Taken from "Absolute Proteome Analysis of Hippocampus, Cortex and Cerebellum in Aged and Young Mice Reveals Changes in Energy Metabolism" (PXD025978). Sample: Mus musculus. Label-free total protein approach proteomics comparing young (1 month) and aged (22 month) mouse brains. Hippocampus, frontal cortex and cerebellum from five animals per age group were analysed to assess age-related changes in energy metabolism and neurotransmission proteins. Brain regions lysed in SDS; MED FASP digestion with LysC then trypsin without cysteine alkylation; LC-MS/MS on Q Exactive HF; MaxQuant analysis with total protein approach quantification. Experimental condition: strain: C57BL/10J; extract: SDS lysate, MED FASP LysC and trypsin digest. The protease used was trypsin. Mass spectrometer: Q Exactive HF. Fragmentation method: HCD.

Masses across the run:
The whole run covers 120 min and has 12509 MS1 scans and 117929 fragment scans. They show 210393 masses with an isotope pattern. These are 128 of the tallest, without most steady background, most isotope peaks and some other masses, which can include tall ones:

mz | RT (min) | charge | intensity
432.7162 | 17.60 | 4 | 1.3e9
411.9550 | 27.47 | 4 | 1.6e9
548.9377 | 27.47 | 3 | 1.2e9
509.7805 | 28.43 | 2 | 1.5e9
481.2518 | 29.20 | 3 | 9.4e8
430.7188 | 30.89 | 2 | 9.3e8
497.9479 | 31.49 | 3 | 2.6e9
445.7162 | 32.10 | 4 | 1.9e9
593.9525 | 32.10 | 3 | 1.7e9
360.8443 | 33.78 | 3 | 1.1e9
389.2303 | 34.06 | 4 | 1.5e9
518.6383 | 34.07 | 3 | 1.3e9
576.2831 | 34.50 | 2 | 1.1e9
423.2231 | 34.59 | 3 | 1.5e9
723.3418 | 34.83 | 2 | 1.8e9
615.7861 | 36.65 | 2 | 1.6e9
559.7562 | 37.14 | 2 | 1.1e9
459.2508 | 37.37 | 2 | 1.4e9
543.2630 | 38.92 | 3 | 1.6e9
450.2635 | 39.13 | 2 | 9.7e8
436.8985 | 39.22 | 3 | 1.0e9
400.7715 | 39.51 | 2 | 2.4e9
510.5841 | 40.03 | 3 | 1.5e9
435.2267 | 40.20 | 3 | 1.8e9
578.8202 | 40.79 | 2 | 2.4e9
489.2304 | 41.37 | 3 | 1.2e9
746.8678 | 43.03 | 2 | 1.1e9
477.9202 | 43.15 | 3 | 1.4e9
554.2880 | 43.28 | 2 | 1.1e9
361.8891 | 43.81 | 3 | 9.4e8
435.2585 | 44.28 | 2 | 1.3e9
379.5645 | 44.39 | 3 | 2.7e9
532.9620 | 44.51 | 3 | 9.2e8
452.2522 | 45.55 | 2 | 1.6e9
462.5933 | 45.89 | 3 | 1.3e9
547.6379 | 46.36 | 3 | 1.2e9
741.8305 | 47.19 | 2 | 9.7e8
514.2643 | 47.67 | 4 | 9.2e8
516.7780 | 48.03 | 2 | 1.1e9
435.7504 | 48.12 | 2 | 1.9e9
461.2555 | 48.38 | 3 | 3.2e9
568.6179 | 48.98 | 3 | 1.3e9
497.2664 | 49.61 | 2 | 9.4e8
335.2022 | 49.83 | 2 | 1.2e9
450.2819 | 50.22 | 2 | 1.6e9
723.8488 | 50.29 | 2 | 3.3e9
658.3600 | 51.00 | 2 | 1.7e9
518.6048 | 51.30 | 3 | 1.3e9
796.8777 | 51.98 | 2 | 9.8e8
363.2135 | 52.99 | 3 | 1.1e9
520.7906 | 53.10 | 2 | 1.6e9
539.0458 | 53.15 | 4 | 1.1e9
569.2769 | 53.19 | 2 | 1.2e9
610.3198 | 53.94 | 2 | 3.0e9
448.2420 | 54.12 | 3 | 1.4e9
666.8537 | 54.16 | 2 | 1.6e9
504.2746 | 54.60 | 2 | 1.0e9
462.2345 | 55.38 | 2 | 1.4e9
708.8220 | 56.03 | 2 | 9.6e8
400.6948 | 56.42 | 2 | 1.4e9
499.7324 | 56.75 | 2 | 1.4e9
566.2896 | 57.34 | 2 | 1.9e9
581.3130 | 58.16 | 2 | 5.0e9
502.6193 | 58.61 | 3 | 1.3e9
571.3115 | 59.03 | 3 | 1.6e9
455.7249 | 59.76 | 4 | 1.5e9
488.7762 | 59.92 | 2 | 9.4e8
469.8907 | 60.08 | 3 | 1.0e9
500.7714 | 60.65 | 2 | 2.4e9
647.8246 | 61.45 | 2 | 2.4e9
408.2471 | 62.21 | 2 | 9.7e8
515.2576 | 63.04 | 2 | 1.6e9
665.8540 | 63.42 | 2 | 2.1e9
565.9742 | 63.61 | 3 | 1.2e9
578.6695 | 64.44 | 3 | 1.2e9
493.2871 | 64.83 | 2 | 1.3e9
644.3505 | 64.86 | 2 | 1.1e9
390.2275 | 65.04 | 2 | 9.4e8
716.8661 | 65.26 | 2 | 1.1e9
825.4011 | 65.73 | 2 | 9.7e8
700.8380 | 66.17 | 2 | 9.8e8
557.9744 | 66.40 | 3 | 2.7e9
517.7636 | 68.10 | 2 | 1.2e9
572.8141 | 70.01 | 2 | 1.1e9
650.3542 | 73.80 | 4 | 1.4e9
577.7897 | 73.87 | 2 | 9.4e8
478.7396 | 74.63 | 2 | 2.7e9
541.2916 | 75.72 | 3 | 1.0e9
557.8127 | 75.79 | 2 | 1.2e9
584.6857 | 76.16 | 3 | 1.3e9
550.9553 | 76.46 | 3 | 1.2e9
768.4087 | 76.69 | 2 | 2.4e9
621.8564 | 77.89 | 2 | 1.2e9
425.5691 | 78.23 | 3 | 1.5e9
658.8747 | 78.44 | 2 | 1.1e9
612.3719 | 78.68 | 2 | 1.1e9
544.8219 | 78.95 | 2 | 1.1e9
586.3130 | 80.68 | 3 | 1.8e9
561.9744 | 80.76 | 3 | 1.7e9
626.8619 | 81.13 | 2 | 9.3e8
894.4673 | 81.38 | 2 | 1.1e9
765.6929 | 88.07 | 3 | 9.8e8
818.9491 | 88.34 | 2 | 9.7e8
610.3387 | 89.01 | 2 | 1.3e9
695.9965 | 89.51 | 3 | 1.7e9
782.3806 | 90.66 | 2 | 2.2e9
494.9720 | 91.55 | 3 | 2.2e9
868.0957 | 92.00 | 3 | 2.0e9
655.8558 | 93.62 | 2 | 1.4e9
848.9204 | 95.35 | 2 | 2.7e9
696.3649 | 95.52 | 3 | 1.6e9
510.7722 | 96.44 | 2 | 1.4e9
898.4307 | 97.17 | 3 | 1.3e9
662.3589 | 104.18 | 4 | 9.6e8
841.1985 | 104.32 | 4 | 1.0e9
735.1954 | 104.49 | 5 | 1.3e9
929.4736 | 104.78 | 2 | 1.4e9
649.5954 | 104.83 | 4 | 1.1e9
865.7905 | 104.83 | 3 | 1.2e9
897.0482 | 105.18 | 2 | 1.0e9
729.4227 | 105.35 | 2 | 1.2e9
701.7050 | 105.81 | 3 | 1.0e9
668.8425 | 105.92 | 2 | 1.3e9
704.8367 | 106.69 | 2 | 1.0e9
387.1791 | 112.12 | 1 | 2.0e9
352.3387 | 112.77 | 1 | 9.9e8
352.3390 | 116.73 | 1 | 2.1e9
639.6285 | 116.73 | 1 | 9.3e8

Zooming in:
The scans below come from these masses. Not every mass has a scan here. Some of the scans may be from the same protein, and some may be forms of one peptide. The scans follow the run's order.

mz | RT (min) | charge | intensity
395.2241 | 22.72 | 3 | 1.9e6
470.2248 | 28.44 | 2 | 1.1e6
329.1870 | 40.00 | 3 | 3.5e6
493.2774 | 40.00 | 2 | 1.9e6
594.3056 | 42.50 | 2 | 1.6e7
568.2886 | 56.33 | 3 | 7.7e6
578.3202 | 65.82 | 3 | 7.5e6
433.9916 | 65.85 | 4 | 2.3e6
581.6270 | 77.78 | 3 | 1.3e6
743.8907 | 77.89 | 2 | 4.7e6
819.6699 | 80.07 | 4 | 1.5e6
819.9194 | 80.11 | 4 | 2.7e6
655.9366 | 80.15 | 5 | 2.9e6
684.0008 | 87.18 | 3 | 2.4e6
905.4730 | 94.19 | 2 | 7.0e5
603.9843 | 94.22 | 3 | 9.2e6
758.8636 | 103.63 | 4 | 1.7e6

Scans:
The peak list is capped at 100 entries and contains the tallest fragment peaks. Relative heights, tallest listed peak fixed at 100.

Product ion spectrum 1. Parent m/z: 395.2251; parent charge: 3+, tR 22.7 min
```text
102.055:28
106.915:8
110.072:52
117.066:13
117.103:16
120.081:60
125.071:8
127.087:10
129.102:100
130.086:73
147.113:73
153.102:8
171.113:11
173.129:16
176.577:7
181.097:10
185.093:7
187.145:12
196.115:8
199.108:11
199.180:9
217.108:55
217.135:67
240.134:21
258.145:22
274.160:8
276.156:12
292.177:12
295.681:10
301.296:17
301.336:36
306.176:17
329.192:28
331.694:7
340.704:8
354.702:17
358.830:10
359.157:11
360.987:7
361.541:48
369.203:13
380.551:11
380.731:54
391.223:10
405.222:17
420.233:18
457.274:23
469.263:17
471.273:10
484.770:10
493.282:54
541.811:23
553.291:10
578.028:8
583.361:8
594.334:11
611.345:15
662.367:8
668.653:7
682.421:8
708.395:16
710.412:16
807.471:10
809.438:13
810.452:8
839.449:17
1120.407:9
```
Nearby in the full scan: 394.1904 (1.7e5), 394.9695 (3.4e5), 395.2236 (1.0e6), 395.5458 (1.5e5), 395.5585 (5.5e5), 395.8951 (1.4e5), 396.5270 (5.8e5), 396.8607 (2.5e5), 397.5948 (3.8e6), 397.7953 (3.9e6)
Matched peaks: 147.113 y1 +K; 276.156 y2 +E; 493.282 y8++; 329.192 y8+++; 541.811 y9++ +P; 361.541 y9+++; 199.108 b2 +TP; 662.367 b6; 331.694 b6++; 809.438 b7 +F; 405.222 b7++; 129.102 y1-H2O; 130.086 y1-NH3; 258.145 y2-H2O; 484.770 y8-NH3++; 181.097 b2-H2O; 171.113 a2; 391.223 PHR internal; 708.395 PHRVAF internal; 102.055 imm. E; 110.072 imm. H; 120.081 imm. F
Putative peptide: TPHRVAFVEK (almost certain)
Protein: Exocyst complex component 2 (Exoc2, Q9D4H1)

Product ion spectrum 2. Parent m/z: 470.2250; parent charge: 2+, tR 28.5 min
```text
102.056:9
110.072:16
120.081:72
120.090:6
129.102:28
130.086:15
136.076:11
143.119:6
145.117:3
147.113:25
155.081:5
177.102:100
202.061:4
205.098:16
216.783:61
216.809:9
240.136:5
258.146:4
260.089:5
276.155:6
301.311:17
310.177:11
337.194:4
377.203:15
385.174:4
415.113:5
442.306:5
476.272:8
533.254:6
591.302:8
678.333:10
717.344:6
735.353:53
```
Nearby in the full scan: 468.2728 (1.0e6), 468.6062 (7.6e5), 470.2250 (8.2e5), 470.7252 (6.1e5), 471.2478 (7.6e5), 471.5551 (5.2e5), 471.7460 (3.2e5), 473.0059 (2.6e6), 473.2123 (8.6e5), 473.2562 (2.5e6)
Matched peaks: 147.113 y1 +K; 276.155 y2 +E; 377.203 y3 +T; 476.272 y4 +V; 591.302 y5 +D; 678.333 y6 +S; 735.353 y7 +G; 205.098 b2 +GF; 129.102 y1-H2O; 130.086 y1-NH3; 258.146 y2-H2O; 717.344 y7-H2O; 177.102 a2; 260.089 GSD internal; 102.056 imm. E; 120.081 imm. F
Putative peptide: GFGSDVTEK (almost certain)
Protein: Ethanolamine kinase 1 (Etnk1, Q9D4V0)

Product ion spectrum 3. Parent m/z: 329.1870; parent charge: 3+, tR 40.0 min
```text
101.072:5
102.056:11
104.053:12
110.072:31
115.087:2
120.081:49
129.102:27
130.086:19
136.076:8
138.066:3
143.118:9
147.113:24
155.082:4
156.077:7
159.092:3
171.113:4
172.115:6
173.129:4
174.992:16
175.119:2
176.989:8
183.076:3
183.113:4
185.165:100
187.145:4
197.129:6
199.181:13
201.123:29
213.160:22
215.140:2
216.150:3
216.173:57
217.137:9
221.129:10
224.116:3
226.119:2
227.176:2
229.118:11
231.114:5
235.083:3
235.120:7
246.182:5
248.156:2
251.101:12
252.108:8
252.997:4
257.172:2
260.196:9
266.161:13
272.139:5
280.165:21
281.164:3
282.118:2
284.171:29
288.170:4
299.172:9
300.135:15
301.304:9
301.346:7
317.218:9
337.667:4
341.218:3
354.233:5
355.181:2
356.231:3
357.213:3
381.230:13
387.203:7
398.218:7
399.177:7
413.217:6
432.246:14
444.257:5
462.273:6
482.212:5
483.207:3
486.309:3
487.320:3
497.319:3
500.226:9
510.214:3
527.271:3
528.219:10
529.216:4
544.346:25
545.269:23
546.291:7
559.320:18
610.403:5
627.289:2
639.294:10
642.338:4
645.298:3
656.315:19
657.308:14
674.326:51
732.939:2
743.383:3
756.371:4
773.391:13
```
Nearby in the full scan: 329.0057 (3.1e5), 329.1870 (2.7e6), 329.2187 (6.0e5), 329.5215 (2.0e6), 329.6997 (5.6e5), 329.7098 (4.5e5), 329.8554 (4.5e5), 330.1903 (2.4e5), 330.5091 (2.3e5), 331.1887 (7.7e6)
Matched peaks: 147.113 y1 +K; 284.171 y2 +H; 398.218 y3 +N; 674.326 y5 +EF; 337.667 y5++; 773.391 y6 +V; 387.203 y6++; 213.160 b2 +VL; 129.102 y1-H2O; 130.086 y1-NH3; 266.161 y2-H2O; 527.271 y4-H2O; 656.315 y5-H2O; 657.308 y5-NH3; 756.371 y6-NH3; 185.165 a2; 399.177 FNH internal; 528.219 EFNH internal; 102.056 imm. E; 110.072 imm. H; 120.081 imm. F
Putative peptide: VLVEFNHK (almost certain)
Protein: COMM domain-containing protein 10 (Commd10, Q8JZY2)

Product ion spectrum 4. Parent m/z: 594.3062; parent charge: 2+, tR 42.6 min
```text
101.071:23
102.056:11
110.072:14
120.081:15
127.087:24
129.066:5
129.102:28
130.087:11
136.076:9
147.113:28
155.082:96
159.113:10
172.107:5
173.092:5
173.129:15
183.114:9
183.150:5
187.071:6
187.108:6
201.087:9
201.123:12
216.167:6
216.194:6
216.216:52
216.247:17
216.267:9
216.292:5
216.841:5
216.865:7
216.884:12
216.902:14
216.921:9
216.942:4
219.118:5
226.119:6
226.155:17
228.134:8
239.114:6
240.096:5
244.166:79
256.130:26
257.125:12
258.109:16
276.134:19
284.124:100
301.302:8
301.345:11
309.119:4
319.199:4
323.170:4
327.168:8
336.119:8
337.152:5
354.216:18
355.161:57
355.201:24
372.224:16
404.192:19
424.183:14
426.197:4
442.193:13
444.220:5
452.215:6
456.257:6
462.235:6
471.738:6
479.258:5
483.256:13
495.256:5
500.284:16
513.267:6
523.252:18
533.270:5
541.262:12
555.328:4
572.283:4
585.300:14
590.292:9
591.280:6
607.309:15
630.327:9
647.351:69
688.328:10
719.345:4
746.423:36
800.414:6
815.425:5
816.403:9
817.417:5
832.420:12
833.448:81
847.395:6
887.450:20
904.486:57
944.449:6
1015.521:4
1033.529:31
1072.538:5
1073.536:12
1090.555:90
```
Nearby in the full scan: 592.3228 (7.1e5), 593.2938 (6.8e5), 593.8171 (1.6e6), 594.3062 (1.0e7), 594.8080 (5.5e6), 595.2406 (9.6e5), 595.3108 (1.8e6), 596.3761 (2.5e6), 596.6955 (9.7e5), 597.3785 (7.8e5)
Matched peaks: 147.113 y1 +K; 244.166 y2 +P; 372.224 y3 +Q; 500.284 y4 +Q; 647.351 y5 +F; 746.423 y6 +V; 833.448 y7 +S; 904.486 y8 +A; 1033.529 y9 +E; 1090.555 y10 +G; 155.082 b2 +PG; 284.124 b3 +E; 355.161 b4 +A; 442.193 b5 +S; 541.262 b6 +V; 688.328 b7 +F; 944.449 b9 +QQ; 129.102 y1-H2O; 130.087 y1-NH3; 226.155 y2-H2O; 354.216 y3-H2O; 355.201 y3-NH3; 483.256 y4-NH3; 630.327 y5-NH3; 1015.521 y9-H2O; 1072.538 y10-H2O; 1073.536 y10-NH3; 337.152 b4-H2O; 424.183 b5-H2O; 523.252 b6-H2O; 127.087 a2; 256.130 a3; 327.168 a4; 513.267 a6; 585.300 precursor-H2O++; 159.113 SV-CO internal; 173.092 EA-CO internal; 187.071 GE internal; 187.108 SV internal; 201.087 EA internal; 226.119 QP internal; 240.096 GEA-H2O internal; 257.125 QQ internal; 258.109 GEA internal; 276.134 FQ internal; 404.192 FQQ internal; 462.235 SVFQ internal; 101.071 imm. Q; 102.056 imm. E; 120.081 imm. F
Putative peptide: PGEASVFQQPK (almost certain)
Protein: Exocyst complex component 2 (Exoc2, Q9D4H1)

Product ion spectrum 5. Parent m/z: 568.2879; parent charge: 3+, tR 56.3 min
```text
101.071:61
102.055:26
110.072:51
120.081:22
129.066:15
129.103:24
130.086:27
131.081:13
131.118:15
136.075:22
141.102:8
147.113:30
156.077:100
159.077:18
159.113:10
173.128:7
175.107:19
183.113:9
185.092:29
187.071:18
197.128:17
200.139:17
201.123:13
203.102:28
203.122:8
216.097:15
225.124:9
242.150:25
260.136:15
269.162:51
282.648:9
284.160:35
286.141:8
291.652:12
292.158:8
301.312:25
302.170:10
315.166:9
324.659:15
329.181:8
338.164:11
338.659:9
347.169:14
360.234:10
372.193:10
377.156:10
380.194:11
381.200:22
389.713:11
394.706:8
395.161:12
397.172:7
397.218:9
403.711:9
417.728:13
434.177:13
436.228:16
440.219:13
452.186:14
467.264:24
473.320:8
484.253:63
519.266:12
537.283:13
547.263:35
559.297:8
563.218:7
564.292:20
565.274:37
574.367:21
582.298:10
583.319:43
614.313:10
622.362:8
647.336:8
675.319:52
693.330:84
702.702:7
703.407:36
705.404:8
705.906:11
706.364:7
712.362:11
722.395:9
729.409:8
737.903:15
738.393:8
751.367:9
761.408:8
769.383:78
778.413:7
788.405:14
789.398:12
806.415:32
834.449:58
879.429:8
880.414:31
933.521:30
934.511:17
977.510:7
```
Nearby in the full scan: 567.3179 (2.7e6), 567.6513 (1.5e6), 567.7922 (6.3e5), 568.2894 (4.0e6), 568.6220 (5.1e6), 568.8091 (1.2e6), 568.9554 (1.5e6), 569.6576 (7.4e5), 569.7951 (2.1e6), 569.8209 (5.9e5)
Matched peaks: no ion series assigned
Putative peptide: unidentified

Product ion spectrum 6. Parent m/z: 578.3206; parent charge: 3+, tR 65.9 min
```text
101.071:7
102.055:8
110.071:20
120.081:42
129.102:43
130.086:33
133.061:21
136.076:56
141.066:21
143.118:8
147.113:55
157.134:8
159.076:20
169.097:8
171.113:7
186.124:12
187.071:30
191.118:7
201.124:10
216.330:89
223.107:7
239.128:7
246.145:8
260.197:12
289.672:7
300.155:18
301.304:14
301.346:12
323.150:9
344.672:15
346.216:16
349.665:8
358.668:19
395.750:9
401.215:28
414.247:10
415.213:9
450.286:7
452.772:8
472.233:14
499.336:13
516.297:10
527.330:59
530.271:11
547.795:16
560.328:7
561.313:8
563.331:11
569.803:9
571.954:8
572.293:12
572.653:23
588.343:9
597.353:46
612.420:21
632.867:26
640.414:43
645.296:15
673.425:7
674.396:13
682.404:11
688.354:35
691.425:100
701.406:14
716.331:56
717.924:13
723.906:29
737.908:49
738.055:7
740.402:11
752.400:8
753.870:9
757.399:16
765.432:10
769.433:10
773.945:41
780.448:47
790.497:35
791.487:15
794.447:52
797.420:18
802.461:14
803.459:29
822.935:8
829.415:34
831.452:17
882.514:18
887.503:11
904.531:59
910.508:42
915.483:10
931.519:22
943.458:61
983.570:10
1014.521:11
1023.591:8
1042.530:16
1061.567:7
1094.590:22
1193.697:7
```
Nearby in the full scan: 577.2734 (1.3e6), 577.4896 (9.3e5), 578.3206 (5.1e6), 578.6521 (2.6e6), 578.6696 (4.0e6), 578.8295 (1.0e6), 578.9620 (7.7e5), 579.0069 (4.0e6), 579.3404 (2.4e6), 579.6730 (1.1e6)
Matched peaks: 147.113 y1 +K; 450.286 y3 +RF; 289.672 y4++ +Q; 691.425 y5 +L; 346.216 y5++; 790.497 y6 +V; 395.750 y6++; 904.531 y7 +N; 452.772 y7++; 773.945 y13++; 516.297 y13+++; 831.452 y14++ +D; 187.071 b2 +AD; 645.296 b6; 323.150 b6++; 716.331 b7 +A; 358.668 b7++; 829.415 b8 +L; 415.213 b8++; 943.458 b9 +N; 472.233 b9++; 1042.530 b10 +V; 129.102 y1-H2O; 130.086 y1-NH3; 560.328 y4-H2O; 561.313 y4-NH3; 674.396 y5-NH3; 887.503 y7-NH3; 765.432 y13-NH3++; 822.935 y14-NH3++; 349.665 b7-H2O++; 569.803 b11-NH3++; 159.076 a2; 572.653 precursor-NH3+++; 101.071 imm. Q; 120.081 imm. F
Putative peptide: ADSTRNALNVLQRFK (almost certain)
Protein: Exocyst complex component 2 (Exoc2, Q9D4H1)
Probable co-eluting peptide: RISGLIYEETRGVLK/3 at m/z 578.67, with 260.197 y2; 414.247 b4; 527.330 b5; 640.414 b6; 931.519 y8; 1061.567 b9; 1094.590 y9

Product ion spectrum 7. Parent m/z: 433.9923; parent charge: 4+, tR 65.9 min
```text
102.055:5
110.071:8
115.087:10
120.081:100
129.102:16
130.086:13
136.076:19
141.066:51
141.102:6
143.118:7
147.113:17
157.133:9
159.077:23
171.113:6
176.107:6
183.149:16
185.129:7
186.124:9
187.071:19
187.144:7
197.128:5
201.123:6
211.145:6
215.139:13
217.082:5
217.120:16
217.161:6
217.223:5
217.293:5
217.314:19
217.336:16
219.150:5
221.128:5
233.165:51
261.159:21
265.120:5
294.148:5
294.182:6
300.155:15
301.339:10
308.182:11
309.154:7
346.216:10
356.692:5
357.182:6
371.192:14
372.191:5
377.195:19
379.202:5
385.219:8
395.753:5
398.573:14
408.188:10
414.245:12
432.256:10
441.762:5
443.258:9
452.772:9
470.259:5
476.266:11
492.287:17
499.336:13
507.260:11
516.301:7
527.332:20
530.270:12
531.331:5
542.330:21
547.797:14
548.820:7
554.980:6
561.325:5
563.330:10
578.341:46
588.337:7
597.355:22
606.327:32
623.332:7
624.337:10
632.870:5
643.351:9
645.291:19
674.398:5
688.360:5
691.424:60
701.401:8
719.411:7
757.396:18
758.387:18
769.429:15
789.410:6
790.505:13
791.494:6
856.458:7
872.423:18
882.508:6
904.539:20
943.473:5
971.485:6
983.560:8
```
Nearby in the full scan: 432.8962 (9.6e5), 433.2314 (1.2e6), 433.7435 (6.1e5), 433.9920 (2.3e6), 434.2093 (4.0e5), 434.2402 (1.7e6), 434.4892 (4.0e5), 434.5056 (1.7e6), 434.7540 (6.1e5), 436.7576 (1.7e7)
Same neutral mass as scan 6, in a different charge state and at about the same time. The peaks in common include that scan's y1, y5, y5++, y6, y6++, y7, y7++ and y13+++.
Matched peaks: 147.113 y1 +K; 294.182 y2 +F; 578.341 y4 +QR; 691.424 y5 +L; 346.216 y5++; 790.505 y6 +V; 395.753 y6++; 904.539 y7 +N; 452.772 y7++; 516.301 y13+++; 187.071 b2 +AD; 645.291 b6; 943.473 b9 +ALN; 129.102 y1-H2O; 130.086 y1-NH3; 674.398 y5-NH3; 159.077 a2; 120.081 imm. F
Putative peptide: ADSTRNALNVLQRFK (almost certain)
Protein: Exocyst complex component 2 (Exoc2, Q9D4H1)

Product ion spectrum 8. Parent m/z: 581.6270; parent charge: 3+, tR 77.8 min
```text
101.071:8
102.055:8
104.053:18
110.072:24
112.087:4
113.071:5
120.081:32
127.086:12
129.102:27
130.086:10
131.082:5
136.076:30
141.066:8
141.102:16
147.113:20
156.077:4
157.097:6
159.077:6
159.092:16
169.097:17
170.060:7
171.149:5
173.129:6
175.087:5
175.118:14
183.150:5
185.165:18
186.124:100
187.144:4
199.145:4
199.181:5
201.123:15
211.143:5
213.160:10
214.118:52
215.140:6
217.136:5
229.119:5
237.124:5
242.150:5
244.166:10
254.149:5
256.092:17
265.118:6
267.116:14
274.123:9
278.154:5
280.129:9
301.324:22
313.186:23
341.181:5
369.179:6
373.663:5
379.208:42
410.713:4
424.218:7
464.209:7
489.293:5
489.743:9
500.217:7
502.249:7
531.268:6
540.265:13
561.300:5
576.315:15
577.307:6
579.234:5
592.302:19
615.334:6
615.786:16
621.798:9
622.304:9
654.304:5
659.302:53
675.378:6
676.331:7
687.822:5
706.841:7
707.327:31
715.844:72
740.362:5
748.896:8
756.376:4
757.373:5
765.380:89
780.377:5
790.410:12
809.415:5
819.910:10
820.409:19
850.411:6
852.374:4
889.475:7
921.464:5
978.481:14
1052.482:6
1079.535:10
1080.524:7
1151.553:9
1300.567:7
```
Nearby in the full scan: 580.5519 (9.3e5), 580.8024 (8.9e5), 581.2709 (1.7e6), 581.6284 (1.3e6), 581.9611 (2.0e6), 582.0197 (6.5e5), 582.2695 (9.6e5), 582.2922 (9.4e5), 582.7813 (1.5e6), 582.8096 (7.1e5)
Matched peaks: no ion series assigned
Putative peptide: unassigned

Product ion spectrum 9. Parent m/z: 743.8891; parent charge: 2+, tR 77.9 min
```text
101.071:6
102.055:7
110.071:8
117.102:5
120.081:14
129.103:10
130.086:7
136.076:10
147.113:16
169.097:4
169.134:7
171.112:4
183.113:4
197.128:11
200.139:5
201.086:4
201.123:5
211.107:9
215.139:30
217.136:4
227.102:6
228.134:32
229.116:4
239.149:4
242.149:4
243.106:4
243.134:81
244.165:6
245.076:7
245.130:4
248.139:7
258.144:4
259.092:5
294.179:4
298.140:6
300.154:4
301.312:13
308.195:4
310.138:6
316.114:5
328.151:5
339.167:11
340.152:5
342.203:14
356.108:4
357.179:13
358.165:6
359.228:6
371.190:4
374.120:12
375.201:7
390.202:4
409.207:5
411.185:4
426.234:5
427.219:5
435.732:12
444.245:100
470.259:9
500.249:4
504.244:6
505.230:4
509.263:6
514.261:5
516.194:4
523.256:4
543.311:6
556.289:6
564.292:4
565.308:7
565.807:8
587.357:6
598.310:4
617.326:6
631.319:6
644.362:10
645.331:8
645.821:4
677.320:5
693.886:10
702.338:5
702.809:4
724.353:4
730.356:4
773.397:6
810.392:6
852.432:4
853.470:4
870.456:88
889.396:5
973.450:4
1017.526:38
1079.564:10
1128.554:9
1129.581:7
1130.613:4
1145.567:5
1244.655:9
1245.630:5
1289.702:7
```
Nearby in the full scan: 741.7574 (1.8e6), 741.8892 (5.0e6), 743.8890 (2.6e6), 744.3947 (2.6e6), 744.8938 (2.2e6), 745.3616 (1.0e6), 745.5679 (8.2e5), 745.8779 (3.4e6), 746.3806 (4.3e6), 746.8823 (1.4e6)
Matched peaks: 147.113 y1 +K; 444.245 y4 +PAE; 543.311 y5 +V; 644.362 y6 +T; 773.397 y7 +E; 870.456 y8 +P; 435.732 y8++; 1017.526 y9 +F; 509.263 y9++; 1244.655 y11 +VQ; 243.134 b2 +IE; 342.203 b3 +V; 470.259 b4 +Q; 617.326 b5 +F; 129.103 y1-H2O; 130.086 y1-NH3; 258.144 y2-H2O; 426.234 y4-H2O; 427.219 y4-NH3; 1128.554 y10-NH3; 564.292 y10-H2O++; 215.139 a2; 169.097 PA internal; 169.134 VP-CO internal; 183.113 TV-H2O internal; 197.128 VP internal; 200.139 VQ-CO internal; 201.086 AE internal; 201.123 TV internal; 211.107 EV-H2O internal; 227.102 PE internal; 228.134 VQ internal; 229.116 EV internal; 245.130 FP internal; 298.140 PAE internal; 310.138 PET-H2O internal; 328.151 PET internal; 339.167 EVQ-H2O internal; 357.179 EVQ internal; 375.201 VQF internal; 504.244 EVQF internal; 101.071 imm. Q; 102.055 imm. E; 120.081 imm. F
Putative peptide: IEVQFPETVPAEK (highly likely)
Protein: Contactin-4 (Cntn4, Q69Z26)

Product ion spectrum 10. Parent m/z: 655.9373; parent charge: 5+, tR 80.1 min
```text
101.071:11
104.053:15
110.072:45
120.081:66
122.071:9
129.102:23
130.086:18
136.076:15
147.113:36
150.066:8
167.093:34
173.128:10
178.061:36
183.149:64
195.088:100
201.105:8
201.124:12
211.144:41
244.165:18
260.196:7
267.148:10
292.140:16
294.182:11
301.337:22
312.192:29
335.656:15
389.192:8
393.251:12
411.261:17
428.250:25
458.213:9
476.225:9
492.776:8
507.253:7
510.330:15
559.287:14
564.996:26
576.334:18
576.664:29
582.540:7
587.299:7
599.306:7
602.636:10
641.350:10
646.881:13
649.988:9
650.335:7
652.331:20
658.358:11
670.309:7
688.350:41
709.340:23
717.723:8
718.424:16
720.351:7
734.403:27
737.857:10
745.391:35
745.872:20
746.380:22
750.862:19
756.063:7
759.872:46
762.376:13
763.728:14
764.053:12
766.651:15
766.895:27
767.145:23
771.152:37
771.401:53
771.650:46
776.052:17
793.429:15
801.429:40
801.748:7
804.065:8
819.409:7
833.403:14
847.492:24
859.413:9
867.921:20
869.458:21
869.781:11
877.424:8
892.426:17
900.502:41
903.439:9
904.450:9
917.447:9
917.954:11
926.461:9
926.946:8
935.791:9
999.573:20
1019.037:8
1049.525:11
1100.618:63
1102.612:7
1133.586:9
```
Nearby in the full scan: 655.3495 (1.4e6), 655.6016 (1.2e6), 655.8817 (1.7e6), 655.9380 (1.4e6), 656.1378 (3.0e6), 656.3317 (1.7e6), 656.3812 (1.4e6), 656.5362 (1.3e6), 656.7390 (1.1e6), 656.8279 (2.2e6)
Matched peaks: 147.113 y1 +K; 260.196 y2 +L; 734.403 y7; 847.492 y8 +L; 492.776 y9++ +H; 564.996 y16+++; 641.350 y18+++ +ND; 1019.037 y19++ +D; 793.429 y22+++ +LDL; 869.458 y24+++ +PM; 195.088 b2 +GH; 292.140 b3 +P; 670.309 b7; 335.656 b7++; 129.102 y1-H2O; 130.086 y1-NH3; 201.124 y4-NH3++; 167.093 a2; 652.331 precursor-H2O^5; 389.192 HPGP internal; 476.225 PGPHS internal; 101.071 imm. Q; 104.053 imm. M; 110.072 imm. H
Putative peptide: GHPGPHSPMLDLDNDVRPSVLGHLSQTASLK (highly likely)
Protein: Exocyst complex component 2 (Exoc2, Q9D4H1)

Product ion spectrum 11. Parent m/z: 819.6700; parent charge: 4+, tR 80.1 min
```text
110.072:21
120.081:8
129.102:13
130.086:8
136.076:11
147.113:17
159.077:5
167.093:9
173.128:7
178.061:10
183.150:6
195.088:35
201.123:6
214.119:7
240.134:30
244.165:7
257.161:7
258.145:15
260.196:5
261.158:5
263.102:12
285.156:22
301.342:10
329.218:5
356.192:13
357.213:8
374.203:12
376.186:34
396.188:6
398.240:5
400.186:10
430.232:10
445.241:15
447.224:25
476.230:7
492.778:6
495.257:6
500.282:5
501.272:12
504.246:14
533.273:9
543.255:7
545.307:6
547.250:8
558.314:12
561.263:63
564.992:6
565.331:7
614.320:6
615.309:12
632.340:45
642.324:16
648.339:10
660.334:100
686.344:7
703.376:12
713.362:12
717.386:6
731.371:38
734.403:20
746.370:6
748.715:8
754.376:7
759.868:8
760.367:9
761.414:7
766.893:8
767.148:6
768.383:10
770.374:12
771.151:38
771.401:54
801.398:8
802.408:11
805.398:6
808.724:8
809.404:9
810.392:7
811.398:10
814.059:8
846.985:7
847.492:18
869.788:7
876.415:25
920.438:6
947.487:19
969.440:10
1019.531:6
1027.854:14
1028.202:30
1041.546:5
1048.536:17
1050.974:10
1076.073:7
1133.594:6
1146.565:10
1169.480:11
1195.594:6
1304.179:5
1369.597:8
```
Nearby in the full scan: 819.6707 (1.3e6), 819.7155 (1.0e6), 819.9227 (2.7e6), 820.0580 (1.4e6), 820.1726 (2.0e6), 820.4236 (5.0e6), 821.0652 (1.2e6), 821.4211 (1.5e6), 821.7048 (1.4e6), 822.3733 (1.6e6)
Same neutral mass as scan 10, in a different charge state and at about the same time. Shared peaks include scan 10's b2, y1, y2, y7, y8, y9++ and y16+++.
Matched peaks: 147.113 y1 +K; 260.196 y2 +L; 734.403 y7; 847.492 y8 +L; 492.778 y9++ +H; 846.985 y16++; 564.992 y16+++; 717.386 y20+++; 1027.854 y29+++; 771.151 y29++++; 195.088 b2 +GH; 1146.565 b22++; 810.392 b23+++ +H; 129.102 y1-H2O; 130.086 y1-NH3; 329.218 y3-H2O; 201.123 y4-NH3++; 167.093 a2; 110.072 imm. H; 565.331 y16+++ isotope; 771.401 y29++++ isotope
Putative peptide: GHPGPHSPMLDLDNDVRPSVLGHLSQTASLK (highly likely)
Protein: Exocyst complex component 2 (Exoc2, Q9D4H1)

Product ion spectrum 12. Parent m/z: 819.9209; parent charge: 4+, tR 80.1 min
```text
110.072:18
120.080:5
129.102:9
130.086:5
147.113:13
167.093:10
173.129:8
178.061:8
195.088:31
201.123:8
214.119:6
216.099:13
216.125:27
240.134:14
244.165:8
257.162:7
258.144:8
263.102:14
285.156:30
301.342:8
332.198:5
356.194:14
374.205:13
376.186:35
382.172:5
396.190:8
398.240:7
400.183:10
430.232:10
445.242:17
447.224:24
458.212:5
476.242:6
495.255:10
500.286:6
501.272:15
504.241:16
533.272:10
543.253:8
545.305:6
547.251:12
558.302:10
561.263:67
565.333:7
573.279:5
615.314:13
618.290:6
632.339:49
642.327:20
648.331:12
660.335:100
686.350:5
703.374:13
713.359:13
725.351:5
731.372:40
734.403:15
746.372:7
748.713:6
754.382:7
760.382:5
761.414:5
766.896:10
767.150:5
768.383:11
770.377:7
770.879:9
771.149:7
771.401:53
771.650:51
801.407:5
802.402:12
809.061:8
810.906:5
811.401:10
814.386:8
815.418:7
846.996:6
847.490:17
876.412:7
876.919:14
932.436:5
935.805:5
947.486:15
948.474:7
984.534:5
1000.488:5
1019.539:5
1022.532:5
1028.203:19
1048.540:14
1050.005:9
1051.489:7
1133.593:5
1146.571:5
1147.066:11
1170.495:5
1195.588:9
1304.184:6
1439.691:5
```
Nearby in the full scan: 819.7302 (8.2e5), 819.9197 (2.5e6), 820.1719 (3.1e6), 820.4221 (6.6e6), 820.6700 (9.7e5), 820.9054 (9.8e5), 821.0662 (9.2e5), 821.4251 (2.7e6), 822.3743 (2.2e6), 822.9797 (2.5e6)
Matched peaks: 147.113 y1 +K; 734.403 y7; 847.490 y8 +L; 984.534 y9 +H; 846.996 y16++; 1019.539 y19++ +DN[Deamidated]D; 1133.593 y21++ +DL; 1304.184 y24++ +PML; 1028.203 y29+++; 771.401 y29++++; 195.088 b2 +GH; 1147.066 b22++; 129.102 y1-H2O; 130.086 y1-NH3; 201.123 y4-NH3++; 167.093 a2; 815.418 precursor-H2O++++; 110.072 imm. H; 771.650 y29++++ isotope
Putative peptide: GHPGPHSPMLDLDN[Deamidated]DVRPSVLGHLSQTASLK (less likely); GHPGPHSPMLDLDNDVRPSVLGHLSQTASLK via the M+1 peak (less likely)
Protein: Exocyst complex component 2 (Exoc2, Q9D4H1), if the peptide is right

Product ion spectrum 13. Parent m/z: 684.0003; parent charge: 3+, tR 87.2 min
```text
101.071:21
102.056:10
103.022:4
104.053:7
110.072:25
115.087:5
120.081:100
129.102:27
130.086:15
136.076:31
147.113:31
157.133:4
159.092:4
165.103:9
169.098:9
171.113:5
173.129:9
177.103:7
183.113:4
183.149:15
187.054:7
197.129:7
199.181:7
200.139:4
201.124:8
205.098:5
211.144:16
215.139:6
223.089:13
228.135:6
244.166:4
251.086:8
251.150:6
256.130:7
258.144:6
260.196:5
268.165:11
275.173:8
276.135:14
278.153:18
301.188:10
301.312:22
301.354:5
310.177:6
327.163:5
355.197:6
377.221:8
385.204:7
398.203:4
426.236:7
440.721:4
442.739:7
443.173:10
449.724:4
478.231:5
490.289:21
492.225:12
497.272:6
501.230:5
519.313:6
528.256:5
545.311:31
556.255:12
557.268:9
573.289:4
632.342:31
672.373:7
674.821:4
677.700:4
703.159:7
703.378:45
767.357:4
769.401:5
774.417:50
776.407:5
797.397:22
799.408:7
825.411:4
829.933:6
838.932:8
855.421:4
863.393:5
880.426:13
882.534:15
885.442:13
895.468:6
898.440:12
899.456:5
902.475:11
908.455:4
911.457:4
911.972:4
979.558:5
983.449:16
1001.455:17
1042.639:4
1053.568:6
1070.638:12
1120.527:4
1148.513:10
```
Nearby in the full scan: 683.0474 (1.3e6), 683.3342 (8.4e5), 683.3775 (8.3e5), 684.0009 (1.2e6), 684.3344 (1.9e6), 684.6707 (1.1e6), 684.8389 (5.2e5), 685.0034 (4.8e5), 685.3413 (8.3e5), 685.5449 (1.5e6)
Matched peaks: 147.113 y1 +K; 278.153 y2 +M; 377.221 y3 +V; 545.311 y5 +PA; 632.342 y6 +S; 703.378 y7 +A; 774.417 y8 +A; 902.475 y9 +Q; 443.173 b4; 556.255 b5 +L; 797.397 b7 +QL; 898.440 b8 +T; 449.724 b8++; 1001.455 b9 +C; 501.230 b9++; 1148.513 b10 +F; 129.102 y1-H2O; 130.086 y1-NH3; 885.442 y9-NH3; 442.739 y9-H2O++; 880.426 b8-H2O; 440.721 b8-H2O++; 983.449 b9-H2O; 492.225 b9-H2O++; 528.256 a5; 769.401 a7; 1120.527 a10; 169.098 PA internal; 171.113 AV internal; 197.129 LT-H2O internal; 215.139 LT internal; 223.089 CF-CO internal; 251.086 CF internal; 251.150 HL internal; 256.130 ASP internal; 268.165 PAV internal; 276.135 FQ internal; 327.163 AASP internal; 355.197 SPAV internal; 101.071 imm. Q; 104.053 imm. M; 110.072 imm. H; 120.081 imm. F
Putative peptide: SSMHLQLTCFQAASPAVMK (almost certain)
Protein: Exocyst complex component 2 (Exoc2, Q9D4H1)

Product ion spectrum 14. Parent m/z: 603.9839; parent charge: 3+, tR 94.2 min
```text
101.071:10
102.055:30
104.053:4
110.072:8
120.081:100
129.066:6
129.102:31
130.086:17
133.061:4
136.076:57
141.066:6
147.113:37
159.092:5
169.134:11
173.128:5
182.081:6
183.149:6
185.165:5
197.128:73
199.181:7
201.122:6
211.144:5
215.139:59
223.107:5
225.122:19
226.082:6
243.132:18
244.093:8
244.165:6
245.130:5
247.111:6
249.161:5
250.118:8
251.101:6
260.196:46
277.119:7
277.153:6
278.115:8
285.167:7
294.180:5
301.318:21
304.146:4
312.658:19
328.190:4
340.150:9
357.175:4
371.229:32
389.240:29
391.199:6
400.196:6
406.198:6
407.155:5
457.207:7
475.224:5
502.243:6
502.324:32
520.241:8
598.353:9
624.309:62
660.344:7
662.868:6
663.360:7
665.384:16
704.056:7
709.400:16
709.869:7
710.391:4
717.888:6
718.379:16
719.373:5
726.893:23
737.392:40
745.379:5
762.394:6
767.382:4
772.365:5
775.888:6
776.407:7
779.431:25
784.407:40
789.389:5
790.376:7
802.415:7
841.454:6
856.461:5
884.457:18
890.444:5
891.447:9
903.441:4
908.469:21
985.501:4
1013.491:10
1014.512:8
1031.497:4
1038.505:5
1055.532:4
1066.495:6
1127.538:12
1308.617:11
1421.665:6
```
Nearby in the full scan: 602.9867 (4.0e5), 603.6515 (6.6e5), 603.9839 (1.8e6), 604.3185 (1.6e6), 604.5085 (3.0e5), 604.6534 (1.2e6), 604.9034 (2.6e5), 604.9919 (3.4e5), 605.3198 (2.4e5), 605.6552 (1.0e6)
Matched peaks: 147.113 y1 +K; 260.196 y2 +L; 389.240 y3 +E; 502.324 y4 +I; 665.384 y5 +Y; 779.431 y6 +N; 908.469 y7 +E; 1055.532 y8 +F; 662.868 y10++ +RL; 726.893 y11++ +Q; 784.407 y12++ +D; 243.132 b2 +EL; 1031.497 b8; 1308.617 b10 +NY; 775.888 b12++ +IE; 129.102 y1-H2O; 130.086 y1-NH3; 371.229 y3-H2O; 762.394 y6-NH3; 891.447 y7-NH3; 1038.505 y8-NH3; 717.888 y11-H2O++; 718.379 y11-NH3++; 225.122 b2-H2O; 340.150 b3-H2O; 624.309 b5-H2O; 312.658 b5-H2O++; 737.392 b6-H2O; 884.457 b7-H2O; 1013.491 b8-H2O; 1127.538 b9-H2O; 102.055 a1; 215.139 a2; 244.093 DQ internal; 249.161 YI-CO internal; 250.118 NY-CO internal; 277.119 FE internal; 277.153 YI internal; 278.115 NY internal; 285.167 QR internal; 357.175 LDQ internal; 391.199 NYI internal; 400.196 DQR internal; 406.198 YIE internal; 407.155 ENY internal; 520.241 ENYI internal; 101.071 imm. Q; 120.081 imm. F; 136.076 imm. Y
Putative peptide: ELDQRLFENYIELK (almost certain)
Protein: Exocyst complex component 2 (Exoc2, Q9D4H1)

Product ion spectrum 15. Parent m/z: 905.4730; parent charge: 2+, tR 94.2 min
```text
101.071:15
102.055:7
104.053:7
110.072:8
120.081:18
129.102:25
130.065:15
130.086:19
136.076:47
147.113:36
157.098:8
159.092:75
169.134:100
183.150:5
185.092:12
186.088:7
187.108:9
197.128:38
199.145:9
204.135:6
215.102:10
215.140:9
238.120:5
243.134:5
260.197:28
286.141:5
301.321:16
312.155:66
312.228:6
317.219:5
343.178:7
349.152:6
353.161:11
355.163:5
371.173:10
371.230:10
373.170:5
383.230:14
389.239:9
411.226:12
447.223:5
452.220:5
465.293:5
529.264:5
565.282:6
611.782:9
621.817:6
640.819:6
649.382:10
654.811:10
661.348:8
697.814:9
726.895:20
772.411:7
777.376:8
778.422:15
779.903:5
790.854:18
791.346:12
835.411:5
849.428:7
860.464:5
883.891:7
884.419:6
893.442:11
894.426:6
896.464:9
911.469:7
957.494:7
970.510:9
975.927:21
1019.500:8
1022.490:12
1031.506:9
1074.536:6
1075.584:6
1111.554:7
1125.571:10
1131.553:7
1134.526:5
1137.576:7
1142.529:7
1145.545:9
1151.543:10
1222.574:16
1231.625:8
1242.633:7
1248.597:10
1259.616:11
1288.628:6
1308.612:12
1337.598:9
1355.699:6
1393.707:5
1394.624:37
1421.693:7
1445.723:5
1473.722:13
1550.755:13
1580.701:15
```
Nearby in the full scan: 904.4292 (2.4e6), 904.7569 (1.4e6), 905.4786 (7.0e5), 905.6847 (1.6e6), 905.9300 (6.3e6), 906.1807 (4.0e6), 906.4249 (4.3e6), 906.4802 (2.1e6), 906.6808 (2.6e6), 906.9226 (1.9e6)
The same neutral mass as scan 14, at another charge and at about the same time. Recurring here: that scan's b2, b8, b10, y1, y2, y3 and y11++.
Matched peaks: 147.113 y1 +K; 260.197 y2 +L; 389.239 y3 +E; 726.895 y11++; 243.134 b2 +EL; 1031.506 b8; 1145.545 b9 +N; 1308.612 b10 +Y; 654.811 b10++; 1421.693 b11 +I; 1550.755 b12 +E; 129.102 y1-H2O; 130.086 y1-NH3; 371.230 y3-H2O; 102.055 a1; 215.140 a2; 1393.707 a11; 896.464 precursor-H2O++; 101.071 imm. Q; 120.081 imm. F; 136.076 imm. Y
Putative peptide: ELDQRLFENYIELK (almost certain)
Protein: Exocyst complex component 2 (Exoc2, Q9D4H1)

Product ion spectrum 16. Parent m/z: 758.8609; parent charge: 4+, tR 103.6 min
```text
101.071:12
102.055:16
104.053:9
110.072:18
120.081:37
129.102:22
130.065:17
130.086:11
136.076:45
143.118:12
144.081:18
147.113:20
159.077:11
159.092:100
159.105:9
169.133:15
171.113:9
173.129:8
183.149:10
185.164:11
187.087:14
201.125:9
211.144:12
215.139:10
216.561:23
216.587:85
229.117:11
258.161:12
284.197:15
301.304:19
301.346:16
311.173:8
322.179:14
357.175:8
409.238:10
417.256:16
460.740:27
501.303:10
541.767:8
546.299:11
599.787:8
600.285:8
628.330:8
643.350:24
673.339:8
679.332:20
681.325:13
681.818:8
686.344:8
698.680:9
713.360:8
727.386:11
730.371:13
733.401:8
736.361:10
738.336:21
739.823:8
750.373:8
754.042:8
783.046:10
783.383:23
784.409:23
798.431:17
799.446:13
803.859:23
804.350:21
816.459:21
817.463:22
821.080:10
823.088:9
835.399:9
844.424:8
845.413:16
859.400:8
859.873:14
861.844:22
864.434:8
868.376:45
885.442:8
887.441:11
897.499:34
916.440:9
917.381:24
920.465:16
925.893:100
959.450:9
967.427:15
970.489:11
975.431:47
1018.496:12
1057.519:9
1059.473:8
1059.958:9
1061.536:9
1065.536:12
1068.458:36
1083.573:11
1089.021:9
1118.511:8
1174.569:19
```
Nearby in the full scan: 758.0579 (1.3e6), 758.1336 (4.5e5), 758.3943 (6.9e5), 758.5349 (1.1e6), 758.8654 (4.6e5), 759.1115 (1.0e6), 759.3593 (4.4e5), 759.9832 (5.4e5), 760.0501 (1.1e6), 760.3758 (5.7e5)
Matched peaks: 147.113 y1 +K; 417.256 y3 +RN; 920.465 y7; 460.740 y7++; 599.787 y9++ +YD; 681.325 y10++ +Y; 738.336 y11++ +N; 803.859 y12++ +M; 868.376 y13++ +E; 925.893 y14++ +D; 975.431 y15++ +V; 1068.458 y16++ +W; 171.113 b2 +IG; 284.197 b3 +I; 727.386 b7; 798.431 b8 +A; 897.499 b9 +V; 1083.573 b10 +W; 129.102 y1-H2O; 130.086 y1-NH3; 859.873 y13-NH3++; 917.381 y14-NH3++; 1059.473 y16-H2O++; 1059.958 y16-NH3++; 143.118 a2; 159.077 SA internal; 201.125 LD-CO internal; 229.117 LD internal; 357.175 LDQ internal; 101.071 imm. Q; 102.055 imm. E; 104.053 imm. M; 136.076 imm. Y; 159.092 imm. W; 600.285 y9++ isotope
Putative peptide: IGILDQSAVWVDEMNYYDMRTDRNK (almost certain)
Protein: Exocyst complex component 2 (Exoc2, Q9D4H1)

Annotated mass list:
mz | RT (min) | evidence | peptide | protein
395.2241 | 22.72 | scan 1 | TPHRVAFVEK | Exoc2
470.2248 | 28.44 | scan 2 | GFGSDVTEK | Etnk1
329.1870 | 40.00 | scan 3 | VLVEFNHK | Commd10
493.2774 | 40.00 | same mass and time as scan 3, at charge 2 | VLVEFNHK | Commd10
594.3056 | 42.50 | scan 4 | PGEASVFQQPK | Exoc2
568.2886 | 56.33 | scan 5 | unknown | -
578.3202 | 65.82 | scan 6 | ADSTRNALNVLQRFK | Exoc2
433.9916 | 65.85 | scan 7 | ADSTRNALNVLQRFK | Exoc2
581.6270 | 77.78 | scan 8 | unknown | -
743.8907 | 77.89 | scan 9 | IEVQFPETVPAEK | Cntn4
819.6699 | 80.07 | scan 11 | GHPGPHSPMLDLDNDVRPSVLGHLSQTASLK | Exoc2
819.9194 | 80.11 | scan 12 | GHPGPHSPMLDLDN[Deamidated]DVRPSVLGHLSQTASLK (only a guess) | Exoc2, if the peptide is right
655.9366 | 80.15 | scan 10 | GHPGPHSPMLDLDNDVRPSVLGHLSQTASLK | Exoc2
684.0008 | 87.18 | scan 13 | SSMHLQLTCFQAASPAVMK | Exoc2
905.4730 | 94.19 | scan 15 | ELDQRLFENYIELK | Exoc2
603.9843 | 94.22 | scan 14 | ELDQRLFENYIELK | Exoc2
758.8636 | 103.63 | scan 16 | IGILDQSAVWVDEMNYYDMRTDRNK | Exoc2

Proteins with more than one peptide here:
- Scans 1, 4, 6, 7, 10, 11, 13, 14, 15 and 16: 7 peptides of Exocyst complex component 2 (Exoc2, Q9D4H1). These scans cover residues 98-122, 267-281, 398-428, 445-454, 640-650, 754-767 and 905-923 of its 924 residues. Scan 12 may belong here too.